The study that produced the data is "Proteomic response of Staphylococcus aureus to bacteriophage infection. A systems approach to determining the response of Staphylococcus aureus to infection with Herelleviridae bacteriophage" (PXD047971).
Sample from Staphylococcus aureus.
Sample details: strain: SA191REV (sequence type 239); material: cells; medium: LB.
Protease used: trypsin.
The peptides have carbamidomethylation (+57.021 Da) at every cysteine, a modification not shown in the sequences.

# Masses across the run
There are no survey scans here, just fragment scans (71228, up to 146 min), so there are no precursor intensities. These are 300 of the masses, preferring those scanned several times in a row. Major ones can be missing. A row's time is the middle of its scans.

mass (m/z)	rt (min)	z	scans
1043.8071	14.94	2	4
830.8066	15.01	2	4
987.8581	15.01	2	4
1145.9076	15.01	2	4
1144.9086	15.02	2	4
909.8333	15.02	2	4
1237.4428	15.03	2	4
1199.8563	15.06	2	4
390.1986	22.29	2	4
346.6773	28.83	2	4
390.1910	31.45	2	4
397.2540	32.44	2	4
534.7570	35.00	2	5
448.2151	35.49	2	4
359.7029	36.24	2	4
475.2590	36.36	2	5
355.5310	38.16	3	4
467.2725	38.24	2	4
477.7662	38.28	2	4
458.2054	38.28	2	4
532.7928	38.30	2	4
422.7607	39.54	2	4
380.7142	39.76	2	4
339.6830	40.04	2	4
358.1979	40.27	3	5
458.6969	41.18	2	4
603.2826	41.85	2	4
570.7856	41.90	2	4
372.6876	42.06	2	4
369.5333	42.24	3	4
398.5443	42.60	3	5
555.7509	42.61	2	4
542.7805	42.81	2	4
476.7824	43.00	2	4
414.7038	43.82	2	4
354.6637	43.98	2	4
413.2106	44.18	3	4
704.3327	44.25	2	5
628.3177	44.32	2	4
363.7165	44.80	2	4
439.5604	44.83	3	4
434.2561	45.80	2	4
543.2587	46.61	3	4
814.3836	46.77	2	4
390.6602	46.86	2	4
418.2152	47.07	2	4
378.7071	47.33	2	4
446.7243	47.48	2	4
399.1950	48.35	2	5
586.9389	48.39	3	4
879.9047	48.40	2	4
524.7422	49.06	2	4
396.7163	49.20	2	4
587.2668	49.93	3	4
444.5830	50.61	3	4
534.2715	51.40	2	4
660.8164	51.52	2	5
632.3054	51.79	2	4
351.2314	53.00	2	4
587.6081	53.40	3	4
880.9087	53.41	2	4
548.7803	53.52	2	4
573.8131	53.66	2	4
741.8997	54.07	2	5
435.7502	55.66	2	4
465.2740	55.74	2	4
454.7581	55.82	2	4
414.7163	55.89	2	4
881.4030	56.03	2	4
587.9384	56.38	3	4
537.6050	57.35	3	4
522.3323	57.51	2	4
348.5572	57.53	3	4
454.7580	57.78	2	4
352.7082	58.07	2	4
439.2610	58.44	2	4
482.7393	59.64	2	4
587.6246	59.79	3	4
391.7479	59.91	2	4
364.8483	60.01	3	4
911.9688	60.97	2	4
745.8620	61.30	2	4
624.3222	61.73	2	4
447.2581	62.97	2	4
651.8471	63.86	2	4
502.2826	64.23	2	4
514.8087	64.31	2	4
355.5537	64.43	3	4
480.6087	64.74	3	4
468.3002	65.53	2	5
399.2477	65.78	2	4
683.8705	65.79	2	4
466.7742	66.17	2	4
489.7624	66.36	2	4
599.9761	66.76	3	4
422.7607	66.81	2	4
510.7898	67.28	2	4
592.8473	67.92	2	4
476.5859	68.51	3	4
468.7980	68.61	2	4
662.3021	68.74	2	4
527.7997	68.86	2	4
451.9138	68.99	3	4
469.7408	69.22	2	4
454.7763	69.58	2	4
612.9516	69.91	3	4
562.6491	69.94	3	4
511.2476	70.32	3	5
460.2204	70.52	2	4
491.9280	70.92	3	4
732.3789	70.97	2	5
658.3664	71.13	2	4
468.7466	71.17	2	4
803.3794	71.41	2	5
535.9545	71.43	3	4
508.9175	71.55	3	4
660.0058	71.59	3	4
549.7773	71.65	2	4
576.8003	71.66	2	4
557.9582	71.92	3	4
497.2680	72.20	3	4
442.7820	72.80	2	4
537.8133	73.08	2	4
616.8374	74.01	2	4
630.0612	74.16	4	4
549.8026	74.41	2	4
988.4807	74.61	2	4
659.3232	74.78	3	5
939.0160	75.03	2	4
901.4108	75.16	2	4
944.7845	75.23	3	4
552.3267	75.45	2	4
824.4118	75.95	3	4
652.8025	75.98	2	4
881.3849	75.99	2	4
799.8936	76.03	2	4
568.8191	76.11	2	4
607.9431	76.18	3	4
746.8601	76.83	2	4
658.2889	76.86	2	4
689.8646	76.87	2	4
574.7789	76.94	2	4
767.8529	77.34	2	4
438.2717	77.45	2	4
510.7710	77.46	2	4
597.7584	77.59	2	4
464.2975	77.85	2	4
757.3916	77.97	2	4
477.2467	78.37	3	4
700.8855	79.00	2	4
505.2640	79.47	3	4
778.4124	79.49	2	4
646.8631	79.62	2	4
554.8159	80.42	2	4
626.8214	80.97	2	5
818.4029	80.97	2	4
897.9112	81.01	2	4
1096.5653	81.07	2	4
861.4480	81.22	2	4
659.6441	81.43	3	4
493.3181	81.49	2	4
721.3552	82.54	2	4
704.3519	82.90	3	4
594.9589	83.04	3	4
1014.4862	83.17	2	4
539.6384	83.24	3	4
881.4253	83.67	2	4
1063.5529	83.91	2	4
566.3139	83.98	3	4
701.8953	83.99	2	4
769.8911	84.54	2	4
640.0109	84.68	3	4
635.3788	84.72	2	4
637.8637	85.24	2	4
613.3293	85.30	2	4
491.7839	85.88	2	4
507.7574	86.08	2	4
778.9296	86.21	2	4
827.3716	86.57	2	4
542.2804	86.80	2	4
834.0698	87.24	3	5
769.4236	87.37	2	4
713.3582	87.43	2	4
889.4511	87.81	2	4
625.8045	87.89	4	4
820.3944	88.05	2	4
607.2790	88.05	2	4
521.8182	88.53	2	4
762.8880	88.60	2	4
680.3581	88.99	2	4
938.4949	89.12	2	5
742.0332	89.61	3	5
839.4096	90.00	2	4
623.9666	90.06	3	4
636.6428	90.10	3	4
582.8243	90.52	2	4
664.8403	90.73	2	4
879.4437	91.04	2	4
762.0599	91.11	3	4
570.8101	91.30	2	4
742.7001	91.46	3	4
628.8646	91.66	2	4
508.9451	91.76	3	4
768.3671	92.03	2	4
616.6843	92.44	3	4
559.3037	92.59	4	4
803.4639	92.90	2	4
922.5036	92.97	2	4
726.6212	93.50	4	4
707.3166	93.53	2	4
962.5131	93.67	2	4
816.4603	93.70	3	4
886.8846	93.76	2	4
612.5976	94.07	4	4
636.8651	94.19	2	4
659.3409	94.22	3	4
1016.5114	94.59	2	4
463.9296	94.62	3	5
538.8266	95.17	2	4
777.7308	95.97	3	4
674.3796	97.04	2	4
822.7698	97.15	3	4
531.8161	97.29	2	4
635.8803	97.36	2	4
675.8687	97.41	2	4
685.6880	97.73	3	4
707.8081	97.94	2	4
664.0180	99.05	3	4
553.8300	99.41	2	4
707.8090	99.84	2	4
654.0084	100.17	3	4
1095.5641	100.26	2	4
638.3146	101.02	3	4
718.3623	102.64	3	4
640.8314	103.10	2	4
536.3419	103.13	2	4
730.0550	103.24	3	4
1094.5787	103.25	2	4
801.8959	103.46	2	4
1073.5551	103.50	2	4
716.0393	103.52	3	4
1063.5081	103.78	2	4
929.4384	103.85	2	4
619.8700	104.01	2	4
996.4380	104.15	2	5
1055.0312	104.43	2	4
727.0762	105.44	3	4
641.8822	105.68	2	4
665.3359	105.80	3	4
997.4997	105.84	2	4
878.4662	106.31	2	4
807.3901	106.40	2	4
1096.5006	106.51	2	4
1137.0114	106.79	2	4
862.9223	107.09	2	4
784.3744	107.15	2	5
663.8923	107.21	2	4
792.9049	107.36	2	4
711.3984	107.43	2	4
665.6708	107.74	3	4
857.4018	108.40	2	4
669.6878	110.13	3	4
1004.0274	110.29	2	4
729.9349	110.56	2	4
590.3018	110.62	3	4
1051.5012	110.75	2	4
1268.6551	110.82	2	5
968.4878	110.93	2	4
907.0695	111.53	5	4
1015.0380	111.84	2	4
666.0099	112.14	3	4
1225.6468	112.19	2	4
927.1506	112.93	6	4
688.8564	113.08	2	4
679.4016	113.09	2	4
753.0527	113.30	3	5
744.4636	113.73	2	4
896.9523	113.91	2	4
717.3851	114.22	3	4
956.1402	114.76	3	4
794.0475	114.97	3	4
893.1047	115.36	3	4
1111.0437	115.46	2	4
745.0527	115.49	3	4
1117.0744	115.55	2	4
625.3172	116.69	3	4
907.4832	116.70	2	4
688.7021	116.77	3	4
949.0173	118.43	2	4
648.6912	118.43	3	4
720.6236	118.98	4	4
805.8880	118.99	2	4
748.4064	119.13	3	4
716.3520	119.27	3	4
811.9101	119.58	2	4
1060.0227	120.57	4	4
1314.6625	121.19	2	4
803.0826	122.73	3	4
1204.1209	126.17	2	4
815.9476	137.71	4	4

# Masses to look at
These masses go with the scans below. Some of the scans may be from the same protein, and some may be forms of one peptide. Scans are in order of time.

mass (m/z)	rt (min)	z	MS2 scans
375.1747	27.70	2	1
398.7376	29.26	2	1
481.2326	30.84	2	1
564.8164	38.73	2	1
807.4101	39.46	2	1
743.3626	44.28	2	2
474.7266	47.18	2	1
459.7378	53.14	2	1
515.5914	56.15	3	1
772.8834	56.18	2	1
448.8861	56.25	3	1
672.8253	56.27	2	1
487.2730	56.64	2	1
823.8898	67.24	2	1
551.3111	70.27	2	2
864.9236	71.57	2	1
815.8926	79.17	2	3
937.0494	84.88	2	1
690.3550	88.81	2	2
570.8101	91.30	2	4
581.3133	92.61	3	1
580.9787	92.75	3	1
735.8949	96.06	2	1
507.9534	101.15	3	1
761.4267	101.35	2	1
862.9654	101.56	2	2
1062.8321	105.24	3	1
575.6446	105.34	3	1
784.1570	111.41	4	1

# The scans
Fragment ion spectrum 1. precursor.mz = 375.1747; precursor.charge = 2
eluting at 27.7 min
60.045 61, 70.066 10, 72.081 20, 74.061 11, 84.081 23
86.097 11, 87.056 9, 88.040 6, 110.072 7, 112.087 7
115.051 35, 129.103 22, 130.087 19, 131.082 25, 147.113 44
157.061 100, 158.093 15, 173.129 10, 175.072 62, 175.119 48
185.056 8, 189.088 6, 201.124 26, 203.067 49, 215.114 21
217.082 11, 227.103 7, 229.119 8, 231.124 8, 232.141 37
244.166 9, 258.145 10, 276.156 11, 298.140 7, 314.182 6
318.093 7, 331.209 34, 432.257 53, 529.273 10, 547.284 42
Peptide candidates:
1. SDDTVGR (0.99)
Assignments:
y1: 175.119
y2: 232.141
y3: 331.209
y4: 432.257
y5: 547.284
b2: 203.067
b3: 318.093
y1-NH3: 158.093
y2-NH3: 215.114
y3-NH3: 314.182
y5-H2O: 529.273
b2-H2O: 185.056
a1: 60.045
a2: 175.072
internal TV-CO: 173.129
internal DT-CO: 189.088
internal TV: 201.124
internal DT: 217.082
internal TVG: 258.145
immonium V: 72.081
immonium T: 74.061
immonium D: 88.040
immonium R-NH3: 112.087

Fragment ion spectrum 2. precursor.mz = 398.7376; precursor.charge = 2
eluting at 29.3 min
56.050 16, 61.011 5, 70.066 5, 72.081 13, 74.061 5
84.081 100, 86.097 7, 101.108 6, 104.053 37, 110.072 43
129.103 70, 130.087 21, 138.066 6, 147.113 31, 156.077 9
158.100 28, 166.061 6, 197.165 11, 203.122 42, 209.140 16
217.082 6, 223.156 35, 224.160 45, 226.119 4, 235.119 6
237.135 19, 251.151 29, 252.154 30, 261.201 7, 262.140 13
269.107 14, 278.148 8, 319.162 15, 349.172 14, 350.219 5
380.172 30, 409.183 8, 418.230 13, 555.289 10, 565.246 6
Peptide candidates:
1. KIHVGDK (0.99)
Assignments:
y1: 147.113
y2: 262.140
y3: 319.162
y4: 418.230
y5: 555.289
y5(2+): 278.148
y1-H2O: 129.103
y1-NH3: 130.087
a1: 101.108
internal IHV: 350.219
internal HVGD: 409.183
immonium V: 72.081
immonium K-NH3: 84.081
immonium L/I: 86.097
immonium H: 110.072

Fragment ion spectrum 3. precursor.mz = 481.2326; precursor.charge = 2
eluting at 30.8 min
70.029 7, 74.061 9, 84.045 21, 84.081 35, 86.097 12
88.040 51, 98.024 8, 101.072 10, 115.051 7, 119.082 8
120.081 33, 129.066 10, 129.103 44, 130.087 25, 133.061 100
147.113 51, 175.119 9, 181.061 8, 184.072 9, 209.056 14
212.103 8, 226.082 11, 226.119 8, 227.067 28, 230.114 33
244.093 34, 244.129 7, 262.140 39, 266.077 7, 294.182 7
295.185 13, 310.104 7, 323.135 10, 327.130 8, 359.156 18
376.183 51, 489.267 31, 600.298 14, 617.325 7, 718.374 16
Peptide candidates:
1. DQTQINDK (0.99)
Assignments:
y1: 147.113
y2: 262.140
y3: 376.183
y4: 489.267
y5: 617.325
y6: 718.374
b2: 244.093
y1-H2O: 129.103
y1-NH3: 130.087
y2-H2O: 244.129
y3-NH3: 359.156
y5-NH3: 600.298
b2-H2O: 226.082
b2-NH3: 227.067
b3-H2O: 327.130
a1: 88.040
internal QT-H2O: 212.103
internal QT: 230.114
immonium T: 74.061
immonium Q-NH3: 84.045
immonium K-NH3: 84.081
immonium L/I: 86.097
immonium Q: 101.072

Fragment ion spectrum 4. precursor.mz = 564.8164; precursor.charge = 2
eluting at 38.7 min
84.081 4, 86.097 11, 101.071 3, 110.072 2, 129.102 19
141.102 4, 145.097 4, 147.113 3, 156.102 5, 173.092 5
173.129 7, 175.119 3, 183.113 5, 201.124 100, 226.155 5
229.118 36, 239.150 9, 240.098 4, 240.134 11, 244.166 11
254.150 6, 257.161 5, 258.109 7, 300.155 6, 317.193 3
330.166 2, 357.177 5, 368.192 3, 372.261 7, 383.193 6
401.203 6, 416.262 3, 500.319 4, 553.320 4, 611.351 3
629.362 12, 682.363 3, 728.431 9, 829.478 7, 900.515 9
Peptide candidates:
1. DIATVEQKPK (0.99)
Assignments:
y1: 147.113
y2: 244.166
y3: 372.261
y4: 500.319
y5: 629.362
y6: 728.431
y7: 829.478
y8: 900.515
b2: 229.118
b3: 300.155
b4: 401.203
y1-H2O: 129.102
y2-H2O: 226.155
y5-H2O: 611.351
b4-H2O: 383.193
a2: 201.124
internal AT-CO: 145.097
internal AT: 173.092
internal EQ-H2O: 240.098
internal QK: 257.161
internal EQ: 258.109
internal TVE: 330.166
internal VEQ: 357.177
immonium K-NH3: 84.081
immonium L/I: 86.097
immonium Q: 101.071

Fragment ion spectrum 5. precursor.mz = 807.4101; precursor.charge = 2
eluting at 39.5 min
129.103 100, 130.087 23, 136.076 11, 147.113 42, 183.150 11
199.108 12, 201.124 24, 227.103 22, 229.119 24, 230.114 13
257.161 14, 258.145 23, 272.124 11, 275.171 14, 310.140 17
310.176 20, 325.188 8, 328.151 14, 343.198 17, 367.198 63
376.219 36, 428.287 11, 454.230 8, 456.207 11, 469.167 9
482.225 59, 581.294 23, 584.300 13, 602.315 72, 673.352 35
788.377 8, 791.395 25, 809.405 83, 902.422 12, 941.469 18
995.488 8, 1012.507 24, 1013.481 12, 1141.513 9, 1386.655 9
Peptide candidates:
1. KVDLQQNDAPETQK (0.99)
Assignments:
y1: 147.113
y2: 275.171
y3: 376.219
y5: 602.315
y6: 673.352
y7: 788.377
y8: 902.422
y12: 1386.655
b3: 343.198
b8: 941.469
b9: 1012.507
y1-H2O: 129.103
y1-NH3: 130.087
y2-H2O: 257.161
y2-NH3: 258.145
y5-H2O: 584.300
y10-NH3: 1141.513
b3-H2O: 325.188
b9-NH3: 995.488
internal PE-CO: 199.108
internal DL-CO: 201.124
internal PE: 227.103
internal DL: 229.119
internal TQ: 230.114
internal PET-H2O: 310.140
internal PET: 328.151
internal PETQ: 456.207

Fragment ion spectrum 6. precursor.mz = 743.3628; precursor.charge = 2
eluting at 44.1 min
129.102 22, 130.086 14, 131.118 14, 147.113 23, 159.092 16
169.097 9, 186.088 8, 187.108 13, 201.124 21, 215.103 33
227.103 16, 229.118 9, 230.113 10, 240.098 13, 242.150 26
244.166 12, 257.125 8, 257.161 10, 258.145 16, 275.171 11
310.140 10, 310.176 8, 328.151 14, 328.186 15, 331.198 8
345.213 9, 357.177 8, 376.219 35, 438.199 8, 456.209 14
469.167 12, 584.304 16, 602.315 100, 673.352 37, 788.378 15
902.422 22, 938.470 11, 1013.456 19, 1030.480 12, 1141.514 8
Against scan 5, the neutral mass is about 128.09 Da lighter. The peaks in common include that scan's y1, y2, y3, y5, y6, y7 and y8. Moved by the same mass: scan 5's b3 to 215.103 (b2 here).
Peptide candidates:
1. VDLQQNDAPETQK (0.99)
Assignments:
y1: 147.113
y2: 275.171
y3: 376.219
y5: 602.315
y6: 673.352
y7: 788.378
y8: 902.422
y9: 1030.480
b2: 215.103
b3: 328.186
b5: 584.304
y1-H2O: 129.102
y1-NH3: 130.086
y2-H2O: 257.161
y2-NH3: 258.145
y9-NH3: 1013.456
y10-NH3: 1141.514
b3-H2O: 310.176
a2: 187.108
internal AP: 169.097
internal DL-CO: 201.124
internal PE: 227.103
internal DL: 229.118
internal TQ: 230.113
internal LQ: 242.150
internal QQ: 257.125
internal PET-H2O: 310.140
internal PET: 328.151
internal DLQ: 357.177
internal PETQ: 456.209

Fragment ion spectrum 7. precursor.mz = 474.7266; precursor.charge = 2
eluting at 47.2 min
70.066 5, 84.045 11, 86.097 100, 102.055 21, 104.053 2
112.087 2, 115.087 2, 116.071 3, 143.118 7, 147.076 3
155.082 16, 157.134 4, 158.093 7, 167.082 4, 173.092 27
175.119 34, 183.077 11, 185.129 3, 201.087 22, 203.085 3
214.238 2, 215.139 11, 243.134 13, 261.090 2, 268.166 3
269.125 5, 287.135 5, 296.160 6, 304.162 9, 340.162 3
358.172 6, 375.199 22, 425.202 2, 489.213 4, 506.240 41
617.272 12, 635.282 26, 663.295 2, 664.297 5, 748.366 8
Peptide candidates:
1. EALEMAER (0.99)
Assignments:
y1: 175.119
y2: 304.162
y3: 375.199
y4: 506.240
y5: 635.282
y6: 748.366
b2: 201.087
y1-NH3: 158.093
y2-NH3: 287.135
y3-NH3: 358.172
y4-NH3: 489.213
y5-H2O: 617.272
b2-H2O: 183.077
b3-H2O: 296.160
b4-H2O: 425.202
a1: 102.055
a2: 173.092
internal AL-CO: 157.134
internal AL: 185.129
internal MA: 203.085
internal LE-CO: 215.139
internal LE: 243.134
internal EM: 261.090
immonium E-H2O: 84.045
immonium L/I: 86.097
immonium M: 104.053
immonium R-NH3: 112.087

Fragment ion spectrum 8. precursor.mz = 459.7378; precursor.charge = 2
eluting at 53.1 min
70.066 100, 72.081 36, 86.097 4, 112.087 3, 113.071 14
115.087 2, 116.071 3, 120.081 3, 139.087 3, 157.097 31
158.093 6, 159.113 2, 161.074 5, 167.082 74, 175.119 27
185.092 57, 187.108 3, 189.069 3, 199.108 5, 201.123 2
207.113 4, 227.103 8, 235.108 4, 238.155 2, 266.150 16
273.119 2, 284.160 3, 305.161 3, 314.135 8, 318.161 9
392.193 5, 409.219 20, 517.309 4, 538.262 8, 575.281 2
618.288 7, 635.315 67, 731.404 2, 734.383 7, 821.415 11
Peptide candidates:
1. PSVPESFR (0.99)
Assignments:
y1: 175.119
y3: 409.219
y4: 538.262
y5: 635.315
y5(2+): 318.161
y6: 734.383
y7: 821.415
b2: 185.092
b3: 284.160
y1-NH3: 158.093
y2-NH3: 305.161
y3-NH3: 392.193
y5-NH3: 618.288
b2-H2O: 167.082
b3-H2O: 266.150
a2: 157.097
internal SV-CO: 159.113
internal SV: 187.108
internal PE-CO: 199.108
internal SF-CO: 207.113
internal PE: 227.103
internal SF: 235.108
internal PES: 314.135
immonium P: 70.066
immonium V: 72.081
immonium R-NH3: 112.087
immonium F: 120.081

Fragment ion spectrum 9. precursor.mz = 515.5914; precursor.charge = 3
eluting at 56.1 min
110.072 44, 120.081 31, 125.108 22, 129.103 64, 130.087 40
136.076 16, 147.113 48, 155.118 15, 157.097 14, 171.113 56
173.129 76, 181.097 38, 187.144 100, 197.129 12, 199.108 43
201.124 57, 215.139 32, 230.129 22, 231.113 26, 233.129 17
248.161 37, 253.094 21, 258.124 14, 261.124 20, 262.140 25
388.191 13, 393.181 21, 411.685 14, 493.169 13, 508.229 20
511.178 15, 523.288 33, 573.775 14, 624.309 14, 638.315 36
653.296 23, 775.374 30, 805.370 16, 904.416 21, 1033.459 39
Peptide candidates:
1. LSPTIEEHDFQTK (0.99)
Assignments:
y1: 147.113
y2: 248.161
y4: 523.288
y5: 638.315
y6: 775.374
y6(2+): 388.191
y7: 904.416
y8: 1033.459
y9(2+): 573.775
b2: 201.124
y1-H2O: 129.103
y1-NH3: 130.087
y8-H2O(2+): 508.229
a2: 173.129
internal PT-CO: 171.113
internal PT-H2O: 181.097
internal TI-CO: 187.144
internal TI-H2O: 197.129
internal PT: 199.108
internal TI: 215.139
internal HD: 253.094
internal EEHD: 511.178
immonium H: 110.072
immonium F: 120.081

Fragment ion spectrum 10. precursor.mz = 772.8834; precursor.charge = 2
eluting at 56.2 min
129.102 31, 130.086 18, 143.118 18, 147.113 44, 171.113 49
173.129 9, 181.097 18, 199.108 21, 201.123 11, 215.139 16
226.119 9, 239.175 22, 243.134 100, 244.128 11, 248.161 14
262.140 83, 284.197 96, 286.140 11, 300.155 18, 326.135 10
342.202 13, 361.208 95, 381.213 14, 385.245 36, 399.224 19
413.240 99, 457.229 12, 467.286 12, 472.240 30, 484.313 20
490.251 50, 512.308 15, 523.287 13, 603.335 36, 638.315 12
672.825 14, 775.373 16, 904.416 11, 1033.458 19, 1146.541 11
Same neutral mass as scan 9, at another charge and at about the same time. Recurring here: scan 9's b2, y1, y2, y4, y5, y6, y7 and y8.
Peptide candidates:
1. LSPTIEEHDFQTK (0.99)
Assignments:
y1: 147.113
y2: 248.161
y4: 523.287
y5: 638.315
y6: 775.373
y7: 904.416
y8: 1033.458
y9: 1146.541
y11(2+): 672.825
b2: 201.123
b4: 399.224
b5: 512.308
y1-H2O: 129.102
y1-NH3: 130.086
b4-H2O: 381.213
a2: 173.129
a5: 484.313
internal SPT: 286.140

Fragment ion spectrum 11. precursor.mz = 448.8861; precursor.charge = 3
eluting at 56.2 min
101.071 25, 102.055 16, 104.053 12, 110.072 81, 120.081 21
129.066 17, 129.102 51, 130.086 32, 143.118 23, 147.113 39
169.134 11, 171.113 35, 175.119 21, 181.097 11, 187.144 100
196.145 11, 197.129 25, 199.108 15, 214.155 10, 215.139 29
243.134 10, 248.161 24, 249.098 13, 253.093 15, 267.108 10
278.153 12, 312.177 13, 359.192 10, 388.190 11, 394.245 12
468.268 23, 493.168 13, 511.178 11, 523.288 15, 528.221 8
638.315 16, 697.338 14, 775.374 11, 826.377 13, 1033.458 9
Relative to scan 10, the neutral mass is about 200.12 Da lighter. Shared peaks include that scan's y1, y2, y4, y5, y6 and y8. Moved by the same mass: scan 10's b4 to 199.108 (b2 here).
Peptide candidates:
1. PTIEEHDFQTK (0.99)
Assignments:
y1: 147.113
y2: 248.161
y4: 523.288
y5: 638.315
y6: 775.374
y6(2+): 388.190
y8: 1033.458
b2: 199.108
y1-H2O: 129.102
y1-NH3: 130.086
y3-NH3: 359.192
b2-H2O: 181.097
a2: 171.113
internal EEHD: 511.178
internal HDFQ: 528.221
immonium Q: 101.071
immonium E: 102.055
immonium H: 110.072
immonium F: 120.081

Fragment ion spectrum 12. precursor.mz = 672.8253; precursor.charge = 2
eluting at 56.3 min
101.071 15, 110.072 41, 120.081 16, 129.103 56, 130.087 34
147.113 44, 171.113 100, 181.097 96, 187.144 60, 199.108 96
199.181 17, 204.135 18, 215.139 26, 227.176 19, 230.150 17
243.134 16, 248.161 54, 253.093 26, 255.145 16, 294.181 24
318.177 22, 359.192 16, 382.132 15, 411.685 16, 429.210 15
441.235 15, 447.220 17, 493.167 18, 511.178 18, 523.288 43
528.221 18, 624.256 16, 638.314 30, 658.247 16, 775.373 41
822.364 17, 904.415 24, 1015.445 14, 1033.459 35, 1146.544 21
Same neutral mass as scan 11, at another charge and at about the same time. The peaks in common include that scan's b2, y1, y2, y4, y5, y6 and y8.
Peptide candidates:
1. PTIEEHDFQTK (0.99)
Assignments:
y1: 147.113
y2: 248.161
y4: 523.288
y5: 638.314
y6: 775.373
y7: 904.415
y8: 1033.459
y9: 1146.544
b2: 199.108
b4: 441.235
b7: 822.364
b7(2+): 411.685
y1-H2O: 129.103
y1-NH3: 130.087
y2-H2O: 230.150
y3-NH3: 359.192
y8-H2O: 1015.445
b2-H2O: 181.097
b3-H2O: 294.181
a2: 171.113
internal TI-CO: 187.144
internal TI: 215.139
internal IE: 243.134
internal HD: 253.093
internal EEHD: 511.178
internal HDFQ: 528.221
immonium Q: 101.071
immonium H: 110.072
immonium F: 120.081

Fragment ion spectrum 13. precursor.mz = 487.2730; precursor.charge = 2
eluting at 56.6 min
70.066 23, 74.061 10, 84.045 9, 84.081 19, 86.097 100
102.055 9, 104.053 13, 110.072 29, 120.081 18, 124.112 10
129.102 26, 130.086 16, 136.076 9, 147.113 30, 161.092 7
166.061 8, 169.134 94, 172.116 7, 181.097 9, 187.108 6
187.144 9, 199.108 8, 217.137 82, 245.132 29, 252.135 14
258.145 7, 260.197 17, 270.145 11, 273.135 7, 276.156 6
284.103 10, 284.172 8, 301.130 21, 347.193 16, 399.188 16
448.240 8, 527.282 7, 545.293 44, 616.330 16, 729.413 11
Peptide candidates:
1. IMLAPTAEK (0.99)
Assignments:
y1: 147.113
y2: 276.156
y3: 347.193
y4: 448.240
y5: 545.293
y6: 616.330
y7: 729.413
b2: 245.132
y1-H2O: 129.102
y1-NH3: 130.086
y2-H2O: 258.145
y5-H2O: 527.282
a2: 217.137
internal PT-H2O: 181.097
internal PT: 199.108
internal APT-H2O: 252.135
internal APT: 270.145
internal PTAE: 399.188
immonium P: 70.066
immonium T: 74.061
immonium E-H2O: 84.045
immonium K-NH3: 84.081
immonium L/I: 86.097
immonium E: 102.055
immonium M: 104.053

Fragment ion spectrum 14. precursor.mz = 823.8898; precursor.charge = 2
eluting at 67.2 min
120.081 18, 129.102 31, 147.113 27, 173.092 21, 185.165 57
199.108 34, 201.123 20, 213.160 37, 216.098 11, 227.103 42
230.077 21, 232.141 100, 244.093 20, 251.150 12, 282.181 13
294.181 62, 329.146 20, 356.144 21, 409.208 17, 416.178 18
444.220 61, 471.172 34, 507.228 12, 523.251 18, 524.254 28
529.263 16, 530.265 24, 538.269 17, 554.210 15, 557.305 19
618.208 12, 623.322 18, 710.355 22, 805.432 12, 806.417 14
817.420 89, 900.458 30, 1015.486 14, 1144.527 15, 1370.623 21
Peptide candidates:
1. IVPEEDM[Oxidation]PYLPDGR (0.85)
Assignments:
y2: 232.141
y4: 444.220
y5: 557.305
y7: 817.420
b2: 213.160
y8-CH4SO: 900.458
y9-CH4SO: 1015.486
y10-CH4SO: 1144.527
y12-CH4SO: 1370.623
a2: 185.165
internal PEE: 356.144
internal PEED: 471.172
internal PEEDM[Oxidation]: 618.208

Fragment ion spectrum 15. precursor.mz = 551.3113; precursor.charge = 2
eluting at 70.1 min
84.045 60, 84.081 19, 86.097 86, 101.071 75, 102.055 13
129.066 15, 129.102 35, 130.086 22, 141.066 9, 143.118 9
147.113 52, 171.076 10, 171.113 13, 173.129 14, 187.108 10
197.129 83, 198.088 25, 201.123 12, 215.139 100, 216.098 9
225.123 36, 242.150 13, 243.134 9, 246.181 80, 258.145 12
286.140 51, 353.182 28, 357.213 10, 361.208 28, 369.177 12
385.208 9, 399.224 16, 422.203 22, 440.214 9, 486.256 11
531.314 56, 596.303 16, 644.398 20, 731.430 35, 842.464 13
Peptide candidates:
1. ELQSLGLDVK (0.99)
Assignments:
y1: 147.113
y2: 246.181
y3: 361.208
y5: 531.314
y6: 644.398
y7: 731.430
b2: 243.134
y1-H2O: 129.102
y1-NH3: 130.086
y7-H2O(2+): 357.213
y8-NH3: 842.464
b2-H2O: 225.123
b3-H2O: 353.182
b4-H2O: 440.214
a1: 102.055
a2: 215.139
internal LG-CO: 143.118
internal LG: 171.113
internal SL-CO: 173.129
internal QS-H2O: 198.088
internal SL: 201.123
internal QS: 216.098
internal LQ: 242.150
internal SLG: 258.145
internal GLD: 286.140
internal GLDV: 385.208
internal LGLD: 399.224
immonium E-H2O: 84.045
immonium K-NH3: 84.081
immonium L/I: 86.097
immonium Q: 101.071

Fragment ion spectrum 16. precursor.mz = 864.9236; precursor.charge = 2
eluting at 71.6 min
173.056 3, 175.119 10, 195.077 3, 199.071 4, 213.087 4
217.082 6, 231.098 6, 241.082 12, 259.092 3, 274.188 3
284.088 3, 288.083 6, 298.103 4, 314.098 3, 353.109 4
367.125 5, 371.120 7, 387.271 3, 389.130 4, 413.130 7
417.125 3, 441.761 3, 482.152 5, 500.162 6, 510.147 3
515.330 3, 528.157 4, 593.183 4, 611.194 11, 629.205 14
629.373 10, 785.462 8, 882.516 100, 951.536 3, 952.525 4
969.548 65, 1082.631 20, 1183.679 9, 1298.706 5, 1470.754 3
Peptide candidates:
1. EEGDDTLSPGVNQLVR (0.99)
Assignments:
y1: 175.119
y2: 274.188
y3: 387.271
y4: 515.330
y5: 629.373
y7: 785.462
y8: 882.516
y8(2+): 441.761
y9: 969.548
y10: 1082.631
y11: 1183.679
y12: 1298.706
y14: 1470.754
b2: 259.092
y9-H2O: 951.536
y9-NH3: 952.525
b2-H2O: 241.082
b3-H2O: 298.103
b4-H2O: 413.130
b5-H2O: 528.157
b6-H2O: 629.205
a2: 231.098
internal GD: 173.056
internal DT-H2O: 199.071
internal DT: 217.082
internal GDD: 288.083
internal GDDT: 389.130
internal EGDD: 417.125

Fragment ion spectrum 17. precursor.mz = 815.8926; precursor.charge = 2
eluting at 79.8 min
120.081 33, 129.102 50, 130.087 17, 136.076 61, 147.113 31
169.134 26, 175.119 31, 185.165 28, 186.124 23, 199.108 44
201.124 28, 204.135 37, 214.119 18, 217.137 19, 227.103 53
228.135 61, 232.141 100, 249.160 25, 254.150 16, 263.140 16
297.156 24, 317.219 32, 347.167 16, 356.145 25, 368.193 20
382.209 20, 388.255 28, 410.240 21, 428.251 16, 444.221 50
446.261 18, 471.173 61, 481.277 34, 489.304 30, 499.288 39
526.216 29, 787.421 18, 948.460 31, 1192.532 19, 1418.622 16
Peptide candidates:
1. IVPEEDMPYLPDGR (0.99)
Assignments:
y1: 175.119
y2: 232.141
y3: 347.167
y4: 444.221
y8: 948.460
y10: 1192.532
y12: 1418.622
a2: 185.165
internal PEE: 356.145
internal PEED: 471.173
immonium Y: 136.076

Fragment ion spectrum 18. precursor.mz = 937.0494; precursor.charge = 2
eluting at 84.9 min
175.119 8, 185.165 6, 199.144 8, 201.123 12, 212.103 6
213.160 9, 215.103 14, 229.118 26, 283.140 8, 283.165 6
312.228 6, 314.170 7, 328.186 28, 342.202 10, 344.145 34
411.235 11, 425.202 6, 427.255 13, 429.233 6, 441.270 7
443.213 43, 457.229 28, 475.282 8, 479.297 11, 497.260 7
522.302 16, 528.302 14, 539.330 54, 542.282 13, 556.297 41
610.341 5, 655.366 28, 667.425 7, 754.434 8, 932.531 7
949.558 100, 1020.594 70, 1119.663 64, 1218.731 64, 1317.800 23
Peptide candidates:
1. VDLDLVVVAPNAKPPVAR (0.99)
Assignments:
y1: 175.119
y5: 539.330
y6: 667.425
y9: 949.558
y9(2+): 475.282
y10: 1020.594
y11: 1119.663
y12: 1218.731
y13: 1317.800
b2: 215.103
b3: 328.186
b4: 443.213
b5: 556.297
b6: 655.366
b7: 754.434
y5-NH3: 522.302
y9-NH3: 932.531
b4-H2O: 425.202
a5: 528.302
internal LV-CO: 185.165
internal VV: 199.144
internal DL-CO: 201.123
internal PN: 212.103
internal LV: 213.160
internal DL: 229.118
internal APN: 283.140
internal LVV: 312.228
internal LDL: 342.202
internal DLD: 344.145
internal PNAK: 411.235
internal DLVV: 427.255
internal LDLV: 441.270
internal DLDL: 457.229

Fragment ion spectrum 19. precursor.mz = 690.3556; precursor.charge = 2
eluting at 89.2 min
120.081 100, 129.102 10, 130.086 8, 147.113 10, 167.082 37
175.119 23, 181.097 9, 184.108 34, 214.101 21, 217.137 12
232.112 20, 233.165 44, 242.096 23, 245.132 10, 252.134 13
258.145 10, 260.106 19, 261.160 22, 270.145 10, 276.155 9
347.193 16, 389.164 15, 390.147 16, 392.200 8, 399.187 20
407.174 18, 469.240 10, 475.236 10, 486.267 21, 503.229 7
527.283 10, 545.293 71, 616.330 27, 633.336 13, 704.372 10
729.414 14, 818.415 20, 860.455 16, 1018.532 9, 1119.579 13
Against scan 13, this peptide measures about 406.17 Da heavier. Recurring here: scan 13's y1, y2, y3, y5, y6 and y7.
Peptide candidates:
1. QMFIMLAPTAEK (0.99)
Assignments:
y1: 147.113
y2: 276.155
y3: 347.193
y5: 545.293
y6: 616.330
y7: 729.414
y8: 860.455
b2: 260.106
b3: 407.174
y1-H2O: 129.102
y1-NH3: 130.086
y2-H2O: 258.145
y5-H2O: 527.283
b2-H2O: 242.096
b3-H2O: 389.164
b3-NH3: 390.147
b4-NH3: 503.229
a2: 232.112
internal IM-CO: 217.137
internal FI-CO: 233.165
internal IM: 245.132
internal APT-H2O: 252.134
internal FI: 261.160
internal APT: 270.145
internal MFI: 392.200
internal PTAE: 399.187
immonium F: 120.081

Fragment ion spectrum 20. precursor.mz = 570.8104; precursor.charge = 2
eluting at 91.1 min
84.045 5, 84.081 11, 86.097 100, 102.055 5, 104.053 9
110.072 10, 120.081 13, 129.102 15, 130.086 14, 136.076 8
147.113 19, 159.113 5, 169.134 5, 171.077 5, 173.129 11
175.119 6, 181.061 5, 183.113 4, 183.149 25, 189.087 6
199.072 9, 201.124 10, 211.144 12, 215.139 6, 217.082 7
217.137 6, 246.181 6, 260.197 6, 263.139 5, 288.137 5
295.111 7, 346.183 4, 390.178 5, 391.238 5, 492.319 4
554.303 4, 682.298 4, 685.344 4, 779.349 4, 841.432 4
Peptide candidates:
1. ISVGVMYMLK (0.99)
Assignments:
y1: 147.113
y2: 260.197
y3: 391.238
y4: 554.303
y5: 685.344
y7: 841.432
b2: 201.124
y1-H2O: 129.102
y1-NH3: 130.086
b2-H2O: 183.113
a2: 173.129
internal GVM: 288.137
internal MY: 295.111
immonium K-NH3: 84.081
immonium L/I: 86.097
immonium M: 104.053
immonium Y: 136.076

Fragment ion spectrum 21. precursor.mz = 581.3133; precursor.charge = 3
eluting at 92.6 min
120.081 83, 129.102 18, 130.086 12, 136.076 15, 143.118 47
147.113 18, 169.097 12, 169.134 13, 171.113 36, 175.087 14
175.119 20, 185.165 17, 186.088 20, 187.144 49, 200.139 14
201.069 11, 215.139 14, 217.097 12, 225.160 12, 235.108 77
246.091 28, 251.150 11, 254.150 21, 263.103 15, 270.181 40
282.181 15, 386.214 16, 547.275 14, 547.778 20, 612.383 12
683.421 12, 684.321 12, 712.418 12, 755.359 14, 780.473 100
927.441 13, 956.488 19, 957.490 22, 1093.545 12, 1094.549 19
Peptide candidates:
1. MNIGQVLELHLGM[Oxidation]AAK selected as M+1 (0.40)
Assignments:
y1: 147.113
b2: 246.091
y1-H2O: 129.102
y1-NH3: 130.086
y2-H2O: 200.139

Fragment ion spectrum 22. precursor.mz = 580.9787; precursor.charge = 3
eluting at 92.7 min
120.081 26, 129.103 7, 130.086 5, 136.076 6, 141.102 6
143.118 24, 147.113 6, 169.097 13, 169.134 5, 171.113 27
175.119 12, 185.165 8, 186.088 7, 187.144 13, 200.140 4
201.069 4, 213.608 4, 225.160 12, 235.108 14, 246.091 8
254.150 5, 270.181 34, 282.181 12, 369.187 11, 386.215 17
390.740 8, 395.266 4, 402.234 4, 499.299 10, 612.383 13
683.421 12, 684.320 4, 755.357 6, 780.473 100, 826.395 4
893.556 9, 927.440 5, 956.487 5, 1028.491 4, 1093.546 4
Peptide candidates:
1. MNIGQVLELHLGM[Oxidation]AAK (0.60)
Assignments:
y1: 147.113
b2: 246.091
y1-H2O: 129.103
y1-NH3: 130.086
y2-H2O: 200.140
Likely co-fragmented peptide: GLVLPAIIPNR/2 at m/z 581.87, with b2 171.113, y1 175.119, b3 270.181, y3 386.215, y4 499.299, y5 612.383, y6 683.421, y7 780.473, y8 893.556

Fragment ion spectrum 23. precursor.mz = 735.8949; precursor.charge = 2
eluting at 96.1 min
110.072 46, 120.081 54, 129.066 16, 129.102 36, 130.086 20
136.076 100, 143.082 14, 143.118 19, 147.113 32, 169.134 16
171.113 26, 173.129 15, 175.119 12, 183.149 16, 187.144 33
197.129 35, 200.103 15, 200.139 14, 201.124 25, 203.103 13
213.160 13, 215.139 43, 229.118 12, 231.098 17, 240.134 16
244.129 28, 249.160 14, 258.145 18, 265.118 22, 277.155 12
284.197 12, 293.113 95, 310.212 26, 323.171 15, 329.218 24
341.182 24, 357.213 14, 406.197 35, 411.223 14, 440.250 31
Peptide candidates: not identified

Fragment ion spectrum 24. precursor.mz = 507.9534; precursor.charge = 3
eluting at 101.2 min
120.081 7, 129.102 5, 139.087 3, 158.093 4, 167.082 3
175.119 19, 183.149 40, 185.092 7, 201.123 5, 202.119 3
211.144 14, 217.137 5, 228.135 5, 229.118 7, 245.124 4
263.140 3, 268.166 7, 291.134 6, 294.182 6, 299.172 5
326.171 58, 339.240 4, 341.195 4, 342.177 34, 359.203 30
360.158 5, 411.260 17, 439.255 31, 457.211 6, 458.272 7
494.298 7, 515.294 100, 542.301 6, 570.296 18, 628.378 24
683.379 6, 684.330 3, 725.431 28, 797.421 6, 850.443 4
Peptide candidates:
1. PIDIMLNPLGVPSR (0.99)
Assignments:
y1: 175.119
y3: 359.203
y4: 458.272
y5: 515.294
y6: 628.378
y7: 725.431
y10(2+): 542.301
b2: 211.144
b3: 326.171
b4: 439.255
b5: 570.296
b6: 683.379
b7: 797.421
y1-NH3: 158.093
y2-NH3: 245.124
y3-H2O: 341.195
y3-NH3: 342.177
a2: 183.149
a4: 411.260
internal PS-H2O: 167.082
internal PS: 185.092
internal ID-CO: 201.123
internal LN: 228.135
internal ID: 229.118
internal PLG: 268.166
internal DIM: 360.158

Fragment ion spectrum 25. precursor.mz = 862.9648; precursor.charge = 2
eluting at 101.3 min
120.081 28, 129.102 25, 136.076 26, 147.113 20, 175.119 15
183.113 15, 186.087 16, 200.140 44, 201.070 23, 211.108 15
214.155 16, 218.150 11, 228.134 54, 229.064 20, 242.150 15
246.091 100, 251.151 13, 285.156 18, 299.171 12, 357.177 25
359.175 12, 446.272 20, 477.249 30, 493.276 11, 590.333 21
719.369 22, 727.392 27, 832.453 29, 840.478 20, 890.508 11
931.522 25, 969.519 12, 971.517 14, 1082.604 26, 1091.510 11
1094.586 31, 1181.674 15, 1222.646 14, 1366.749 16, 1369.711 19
Peptide candidates:
1. MNIGQVLELHLGMAAK (0.99)
Assignments:
y1: 147.113
y2: 218.150
y5: 477.249
y6: 590.333
y7: 727.392
y8: 840.478
y9: 969.519
y10: 1082.604
y11: 1181.674
y13: 1366.749
b2: 246.091
b3: 359.175
y1-H2O: 129.102
y2-H2O: 200.140
b2-NH3: 229.064
internal NIG: 285.156
internal IGQ: 299.171
internal LELH: 493.276

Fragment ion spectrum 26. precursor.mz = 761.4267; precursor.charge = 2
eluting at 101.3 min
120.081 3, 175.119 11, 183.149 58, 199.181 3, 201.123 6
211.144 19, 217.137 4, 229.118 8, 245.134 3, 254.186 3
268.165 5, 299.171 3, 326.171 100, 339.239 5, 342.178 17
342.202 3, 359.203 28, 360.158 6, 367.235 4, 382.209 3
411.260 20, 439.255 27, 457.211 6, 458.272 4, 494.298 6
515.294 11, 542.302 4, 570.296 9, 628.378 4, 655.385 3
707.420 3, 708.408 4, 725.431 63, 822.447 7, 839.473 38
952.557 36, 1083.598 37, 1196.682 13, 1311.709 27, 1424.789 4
Same neutral mass as scan 24, in a different charge state and at about the same time. The peaks in common include that scan's b5, y1, y3, y4, y5, y6, y7 and y10(2+).
Peptide candidates:
1. PIDIMLNPLGVPSR (0.99)
Assignments:
y1: 175.119
y3: 359.203
y4: 458.272
y5: 515.294
y6: 628.378
y7: 725.431
y8: 839.473
y9: 952.557
y10: 1083.598
y10(2+): 542.302
y11: 1196.682
y12: 1311.709
y13: 1424.789
b2: 211.144
b3: 326.171
b4: 439.255
b5: 570.296
y3-NH3: 342.178
y7-H2O: 707.420
y7-NH3: 708.408
y8-NH3: 822.447
a2: 183.149
a4: 411.260
internal ID-CO: 201.123
internal IM-CO: 217.137
internal ID: 229.118
internal IM: 245.134
internal PLG: 268.165
internal IDI: 342.202
internal DIM: 360.158
internal PLGV: 367.235
internal NPLG: 382.209

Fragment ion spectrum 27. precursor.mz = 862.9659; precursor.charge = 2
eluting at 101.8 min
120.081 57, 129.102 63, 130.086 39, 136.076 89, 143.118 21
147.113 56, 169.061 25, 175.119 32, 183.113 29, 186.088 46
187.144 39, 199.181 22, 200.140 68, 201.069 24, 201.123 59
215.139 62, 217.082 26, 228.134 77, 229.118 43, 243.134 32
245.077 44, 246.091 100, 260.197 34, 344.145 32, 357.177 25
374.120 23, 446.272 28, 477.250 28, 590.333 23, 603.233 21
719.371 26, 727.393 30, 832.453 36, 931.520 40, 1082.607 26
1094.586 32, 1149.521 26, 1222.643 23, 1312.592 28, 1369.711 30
Same precursor as scan 25 and at about the same time. Recurring here: scan 25's b2, y1, y5, y6, y7 and y10.
Peptide candidates:
1. MNIGQVLELHLGMAAK (0.90)
Assignments:
y1: 147.113
y5: 477.250
y6: 590.333
y7: 727.393
y10: 1082.607
b2: 246.091
y1-H2O: 129.102
y1-NH3: 130.086
y2-H2O: 200.140
y2-NH3: 201.123

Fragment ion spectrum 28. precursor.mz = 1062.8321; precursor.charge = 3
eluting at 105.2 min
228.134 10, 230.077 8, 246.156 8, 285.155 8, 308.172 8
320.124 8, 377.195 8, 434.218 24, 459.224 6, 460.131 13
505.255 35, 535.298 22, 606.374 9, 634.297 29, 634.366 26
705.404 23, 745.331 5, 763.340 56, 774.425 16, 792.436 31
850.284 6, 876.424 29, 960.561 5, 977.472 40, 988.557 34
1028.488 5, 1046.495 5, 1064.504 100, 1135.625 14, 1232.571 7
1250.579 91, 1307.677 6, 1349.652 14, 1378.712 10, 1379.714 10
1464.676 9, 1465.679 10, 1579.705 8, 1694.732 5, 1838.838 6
Peptide candidates:
1. NLGIHVASPVFDGANDDDVWSTIEEAGMAR (0.99)
Assignments:
y2: 246.156
y3: 377.195
y4: 434.218
y5: 505.255
y6: 634.297
y7: 763.340
y8: 876.424
y9: 977.472
y10: 1064.504
y11: 1250.579
y12: 1349.652
y13: 1464.676
y14: 1579.705
y15: 1694.732
b2: 228.134
b3: 285.155
b5: 535.298
b6: 634.366
b7: 705.404
b8: 792.436
b10: 988.557
b11: 1135.625
b13: 1307.677
b14: 1378.712
y7-H2O: 745.331
y10-H2O: 1046.495
y11-H2O: 1232.571
b8-H2O: 774.425
a6: 606.374
a10: 960.561
internal ND: 230.077
internal GIH: 308.172
internal FDG: 320.124
internal PVFD: 459.224
internal NDDD: 460.131
b14+i: 1379.714
y13+i: 1465.679

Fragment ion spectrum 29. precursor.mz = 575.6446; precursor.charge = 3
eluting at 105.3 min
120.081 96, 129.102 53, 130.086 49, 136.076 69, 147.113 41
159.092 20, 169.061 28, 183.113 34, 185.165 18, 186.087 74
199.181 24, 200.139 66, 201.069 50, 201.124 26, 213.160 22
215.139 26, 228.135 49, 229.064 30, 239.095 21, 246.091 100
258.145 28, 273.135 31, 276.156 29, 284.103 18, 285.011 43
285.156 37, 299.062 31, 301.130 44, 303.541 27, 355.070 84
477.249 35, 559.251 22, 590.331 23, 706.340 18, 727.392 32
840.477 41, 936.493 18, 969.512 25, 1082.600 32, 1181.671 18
The same neutral mass as scan 25, in a different charge state, but 4 min later. Shared peaks include that scan's y1, y5, y6, y7, y8, y9, y10 and y11.
Peptide candidates:
1. MNIGQVLELHLGMAAK (0.99)
Assignments:
y1: 147.113
y5: 477.249
y6: 590.331
y7: 727.392
y8: 840.477
y9: 969.512
y10: 1082.600
y11: 1181.671
b2: 246.091
y1-H2O: 129.102
y1-NH3: 130.086
y2-H2O: 200.139
y2-NH3: 201.124
b2-NH3: 229.064
internal NIG: 285.156

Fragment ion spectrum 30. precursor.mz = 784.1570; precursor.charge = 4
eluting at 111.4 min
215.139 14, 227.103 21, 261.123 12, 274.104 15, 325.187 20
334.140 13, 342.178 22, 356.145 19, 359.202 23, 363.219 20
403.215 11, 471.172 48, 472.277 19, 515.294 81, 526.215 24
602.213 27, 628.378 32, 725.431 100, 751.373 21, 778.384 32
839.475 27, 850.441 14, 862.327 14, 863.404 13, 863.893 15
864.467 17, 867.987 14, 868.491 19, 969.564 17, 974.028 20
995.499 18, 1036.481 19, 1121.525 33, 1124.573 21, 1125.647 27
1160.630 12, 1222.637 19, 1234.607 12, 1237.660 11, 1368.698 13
Relative to scan 26, the neutral mass is about 1611.76 Da heavier. Shared peaks include that scan's y3, y5, y6, y7 and y8.
Peptide candidates:
1. IVPEEDMPYLPDGRPIDIMLNPLGVPSR (0.90)
Assignments:
y3: 359.202
y5: 515.294
y6: 628.378
y7: 725.431
y7(2+): 363.219
y8: 839.475
y16(2+): 867.987
y18(2+): 974.028
y21(2+): 1160.630
y3-NH3: 342.178
internal LNP: 325.187
internal PEE: 356.145
internal PEED: 471.172
internal PEEDM: 602.213
y16(2+)+i: 868.491

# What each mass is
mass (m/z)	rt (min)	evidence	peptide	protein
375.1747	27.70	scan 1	SDDTVGR	rpoB
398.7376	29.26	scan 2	KIHVGDK	rpoB
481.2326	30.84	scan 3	DQTQINDK	infC
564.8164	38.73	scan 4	DIATVEQKPK	infC
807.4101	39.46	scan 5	KVDLQQNDAPETQK	rpoB
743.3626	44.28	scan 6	VDLQQNDAPETQK	rpoB
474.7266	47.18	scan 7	EALEMAER	infC
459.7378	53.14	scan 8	PSVPESFR	rpoB
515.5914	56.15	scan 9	LSPTIEEHDFQTK	infC
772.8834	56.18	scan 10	LSPTIEEHDFQTK	infC
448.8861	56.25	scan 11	PTIEEHDFQTK	infC
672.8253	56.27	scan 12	PTIEEHDFQTK	infC
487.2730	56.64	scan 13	IMLAPTAEK	infC
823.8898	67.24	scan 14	IVPEEDM[Oxidation]PYLPDGR	rpoB
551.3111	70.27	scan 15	ELQSLGLDVK	rpoB
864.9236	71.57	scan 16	EEGDDTLSPGVNQLVR	rpoB
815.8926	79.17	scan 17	IVPEEDMPYLPDGR	rpoB
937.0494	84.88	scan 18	VDLDLVVVAPNAKPPVAR	infC
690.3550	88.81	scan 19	QMFIMLAPTAEK	infC
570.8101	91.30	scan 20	ISVGVMYMLK	rpoB
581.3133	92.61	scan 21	MNIGQVLELHLGM[Oxidation]AAK selected as M+1 (only a guess)	rpoB, if the peptide is right
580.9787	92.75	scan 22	MNIGQVLELHLGM[Oxidation]AAK (uncertain)	rpoB, if the peptide is right
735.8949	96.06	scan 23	unlabelled	-
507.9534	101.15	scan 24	PIDIMLNPLGVPSR	rpoB
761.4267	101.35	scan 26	PIDIMLNPLGVPSR	rpoB
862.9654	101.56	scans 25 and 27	MNIGQVLELHLGMAAK	rpoB
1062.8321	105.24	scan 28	NLGIHVASPVFDGANDDDVWSTIEEAGMAR	rpoB
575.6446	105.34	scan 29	MNIGQVLELHLGMAAK	rpoB
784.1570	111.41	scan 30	IVPEEDMPYLPDGRPIDIMLNPLGVPSR	rpoB

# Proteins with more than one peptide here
- Scans 1, 2, 5, 6, 8, 14, 15, 16, 17, 20, 24, 25, 26, 27, 28, 29 and 30: 13 peptides of DNA-directed RNA polymerase subunit beta (rpoB, P60278). These scans cover residues 895-910, 918-924, 938-1011, 1030-1039, 1100-1106, 1122-1129, 1134-1143 and 1166-1179 of its 1183 residues. Scans 21 and 22 may belong here too.
- Scans 3, 4, 7, 9, 10, 11, 12, 13, 18 and 19: 8 peptides of Translation initiation factor IF-3 (infC, P65139). These scans cover residues 7-14, 37-62, 94-106, 150-159 and 164-175 of its 175 residues.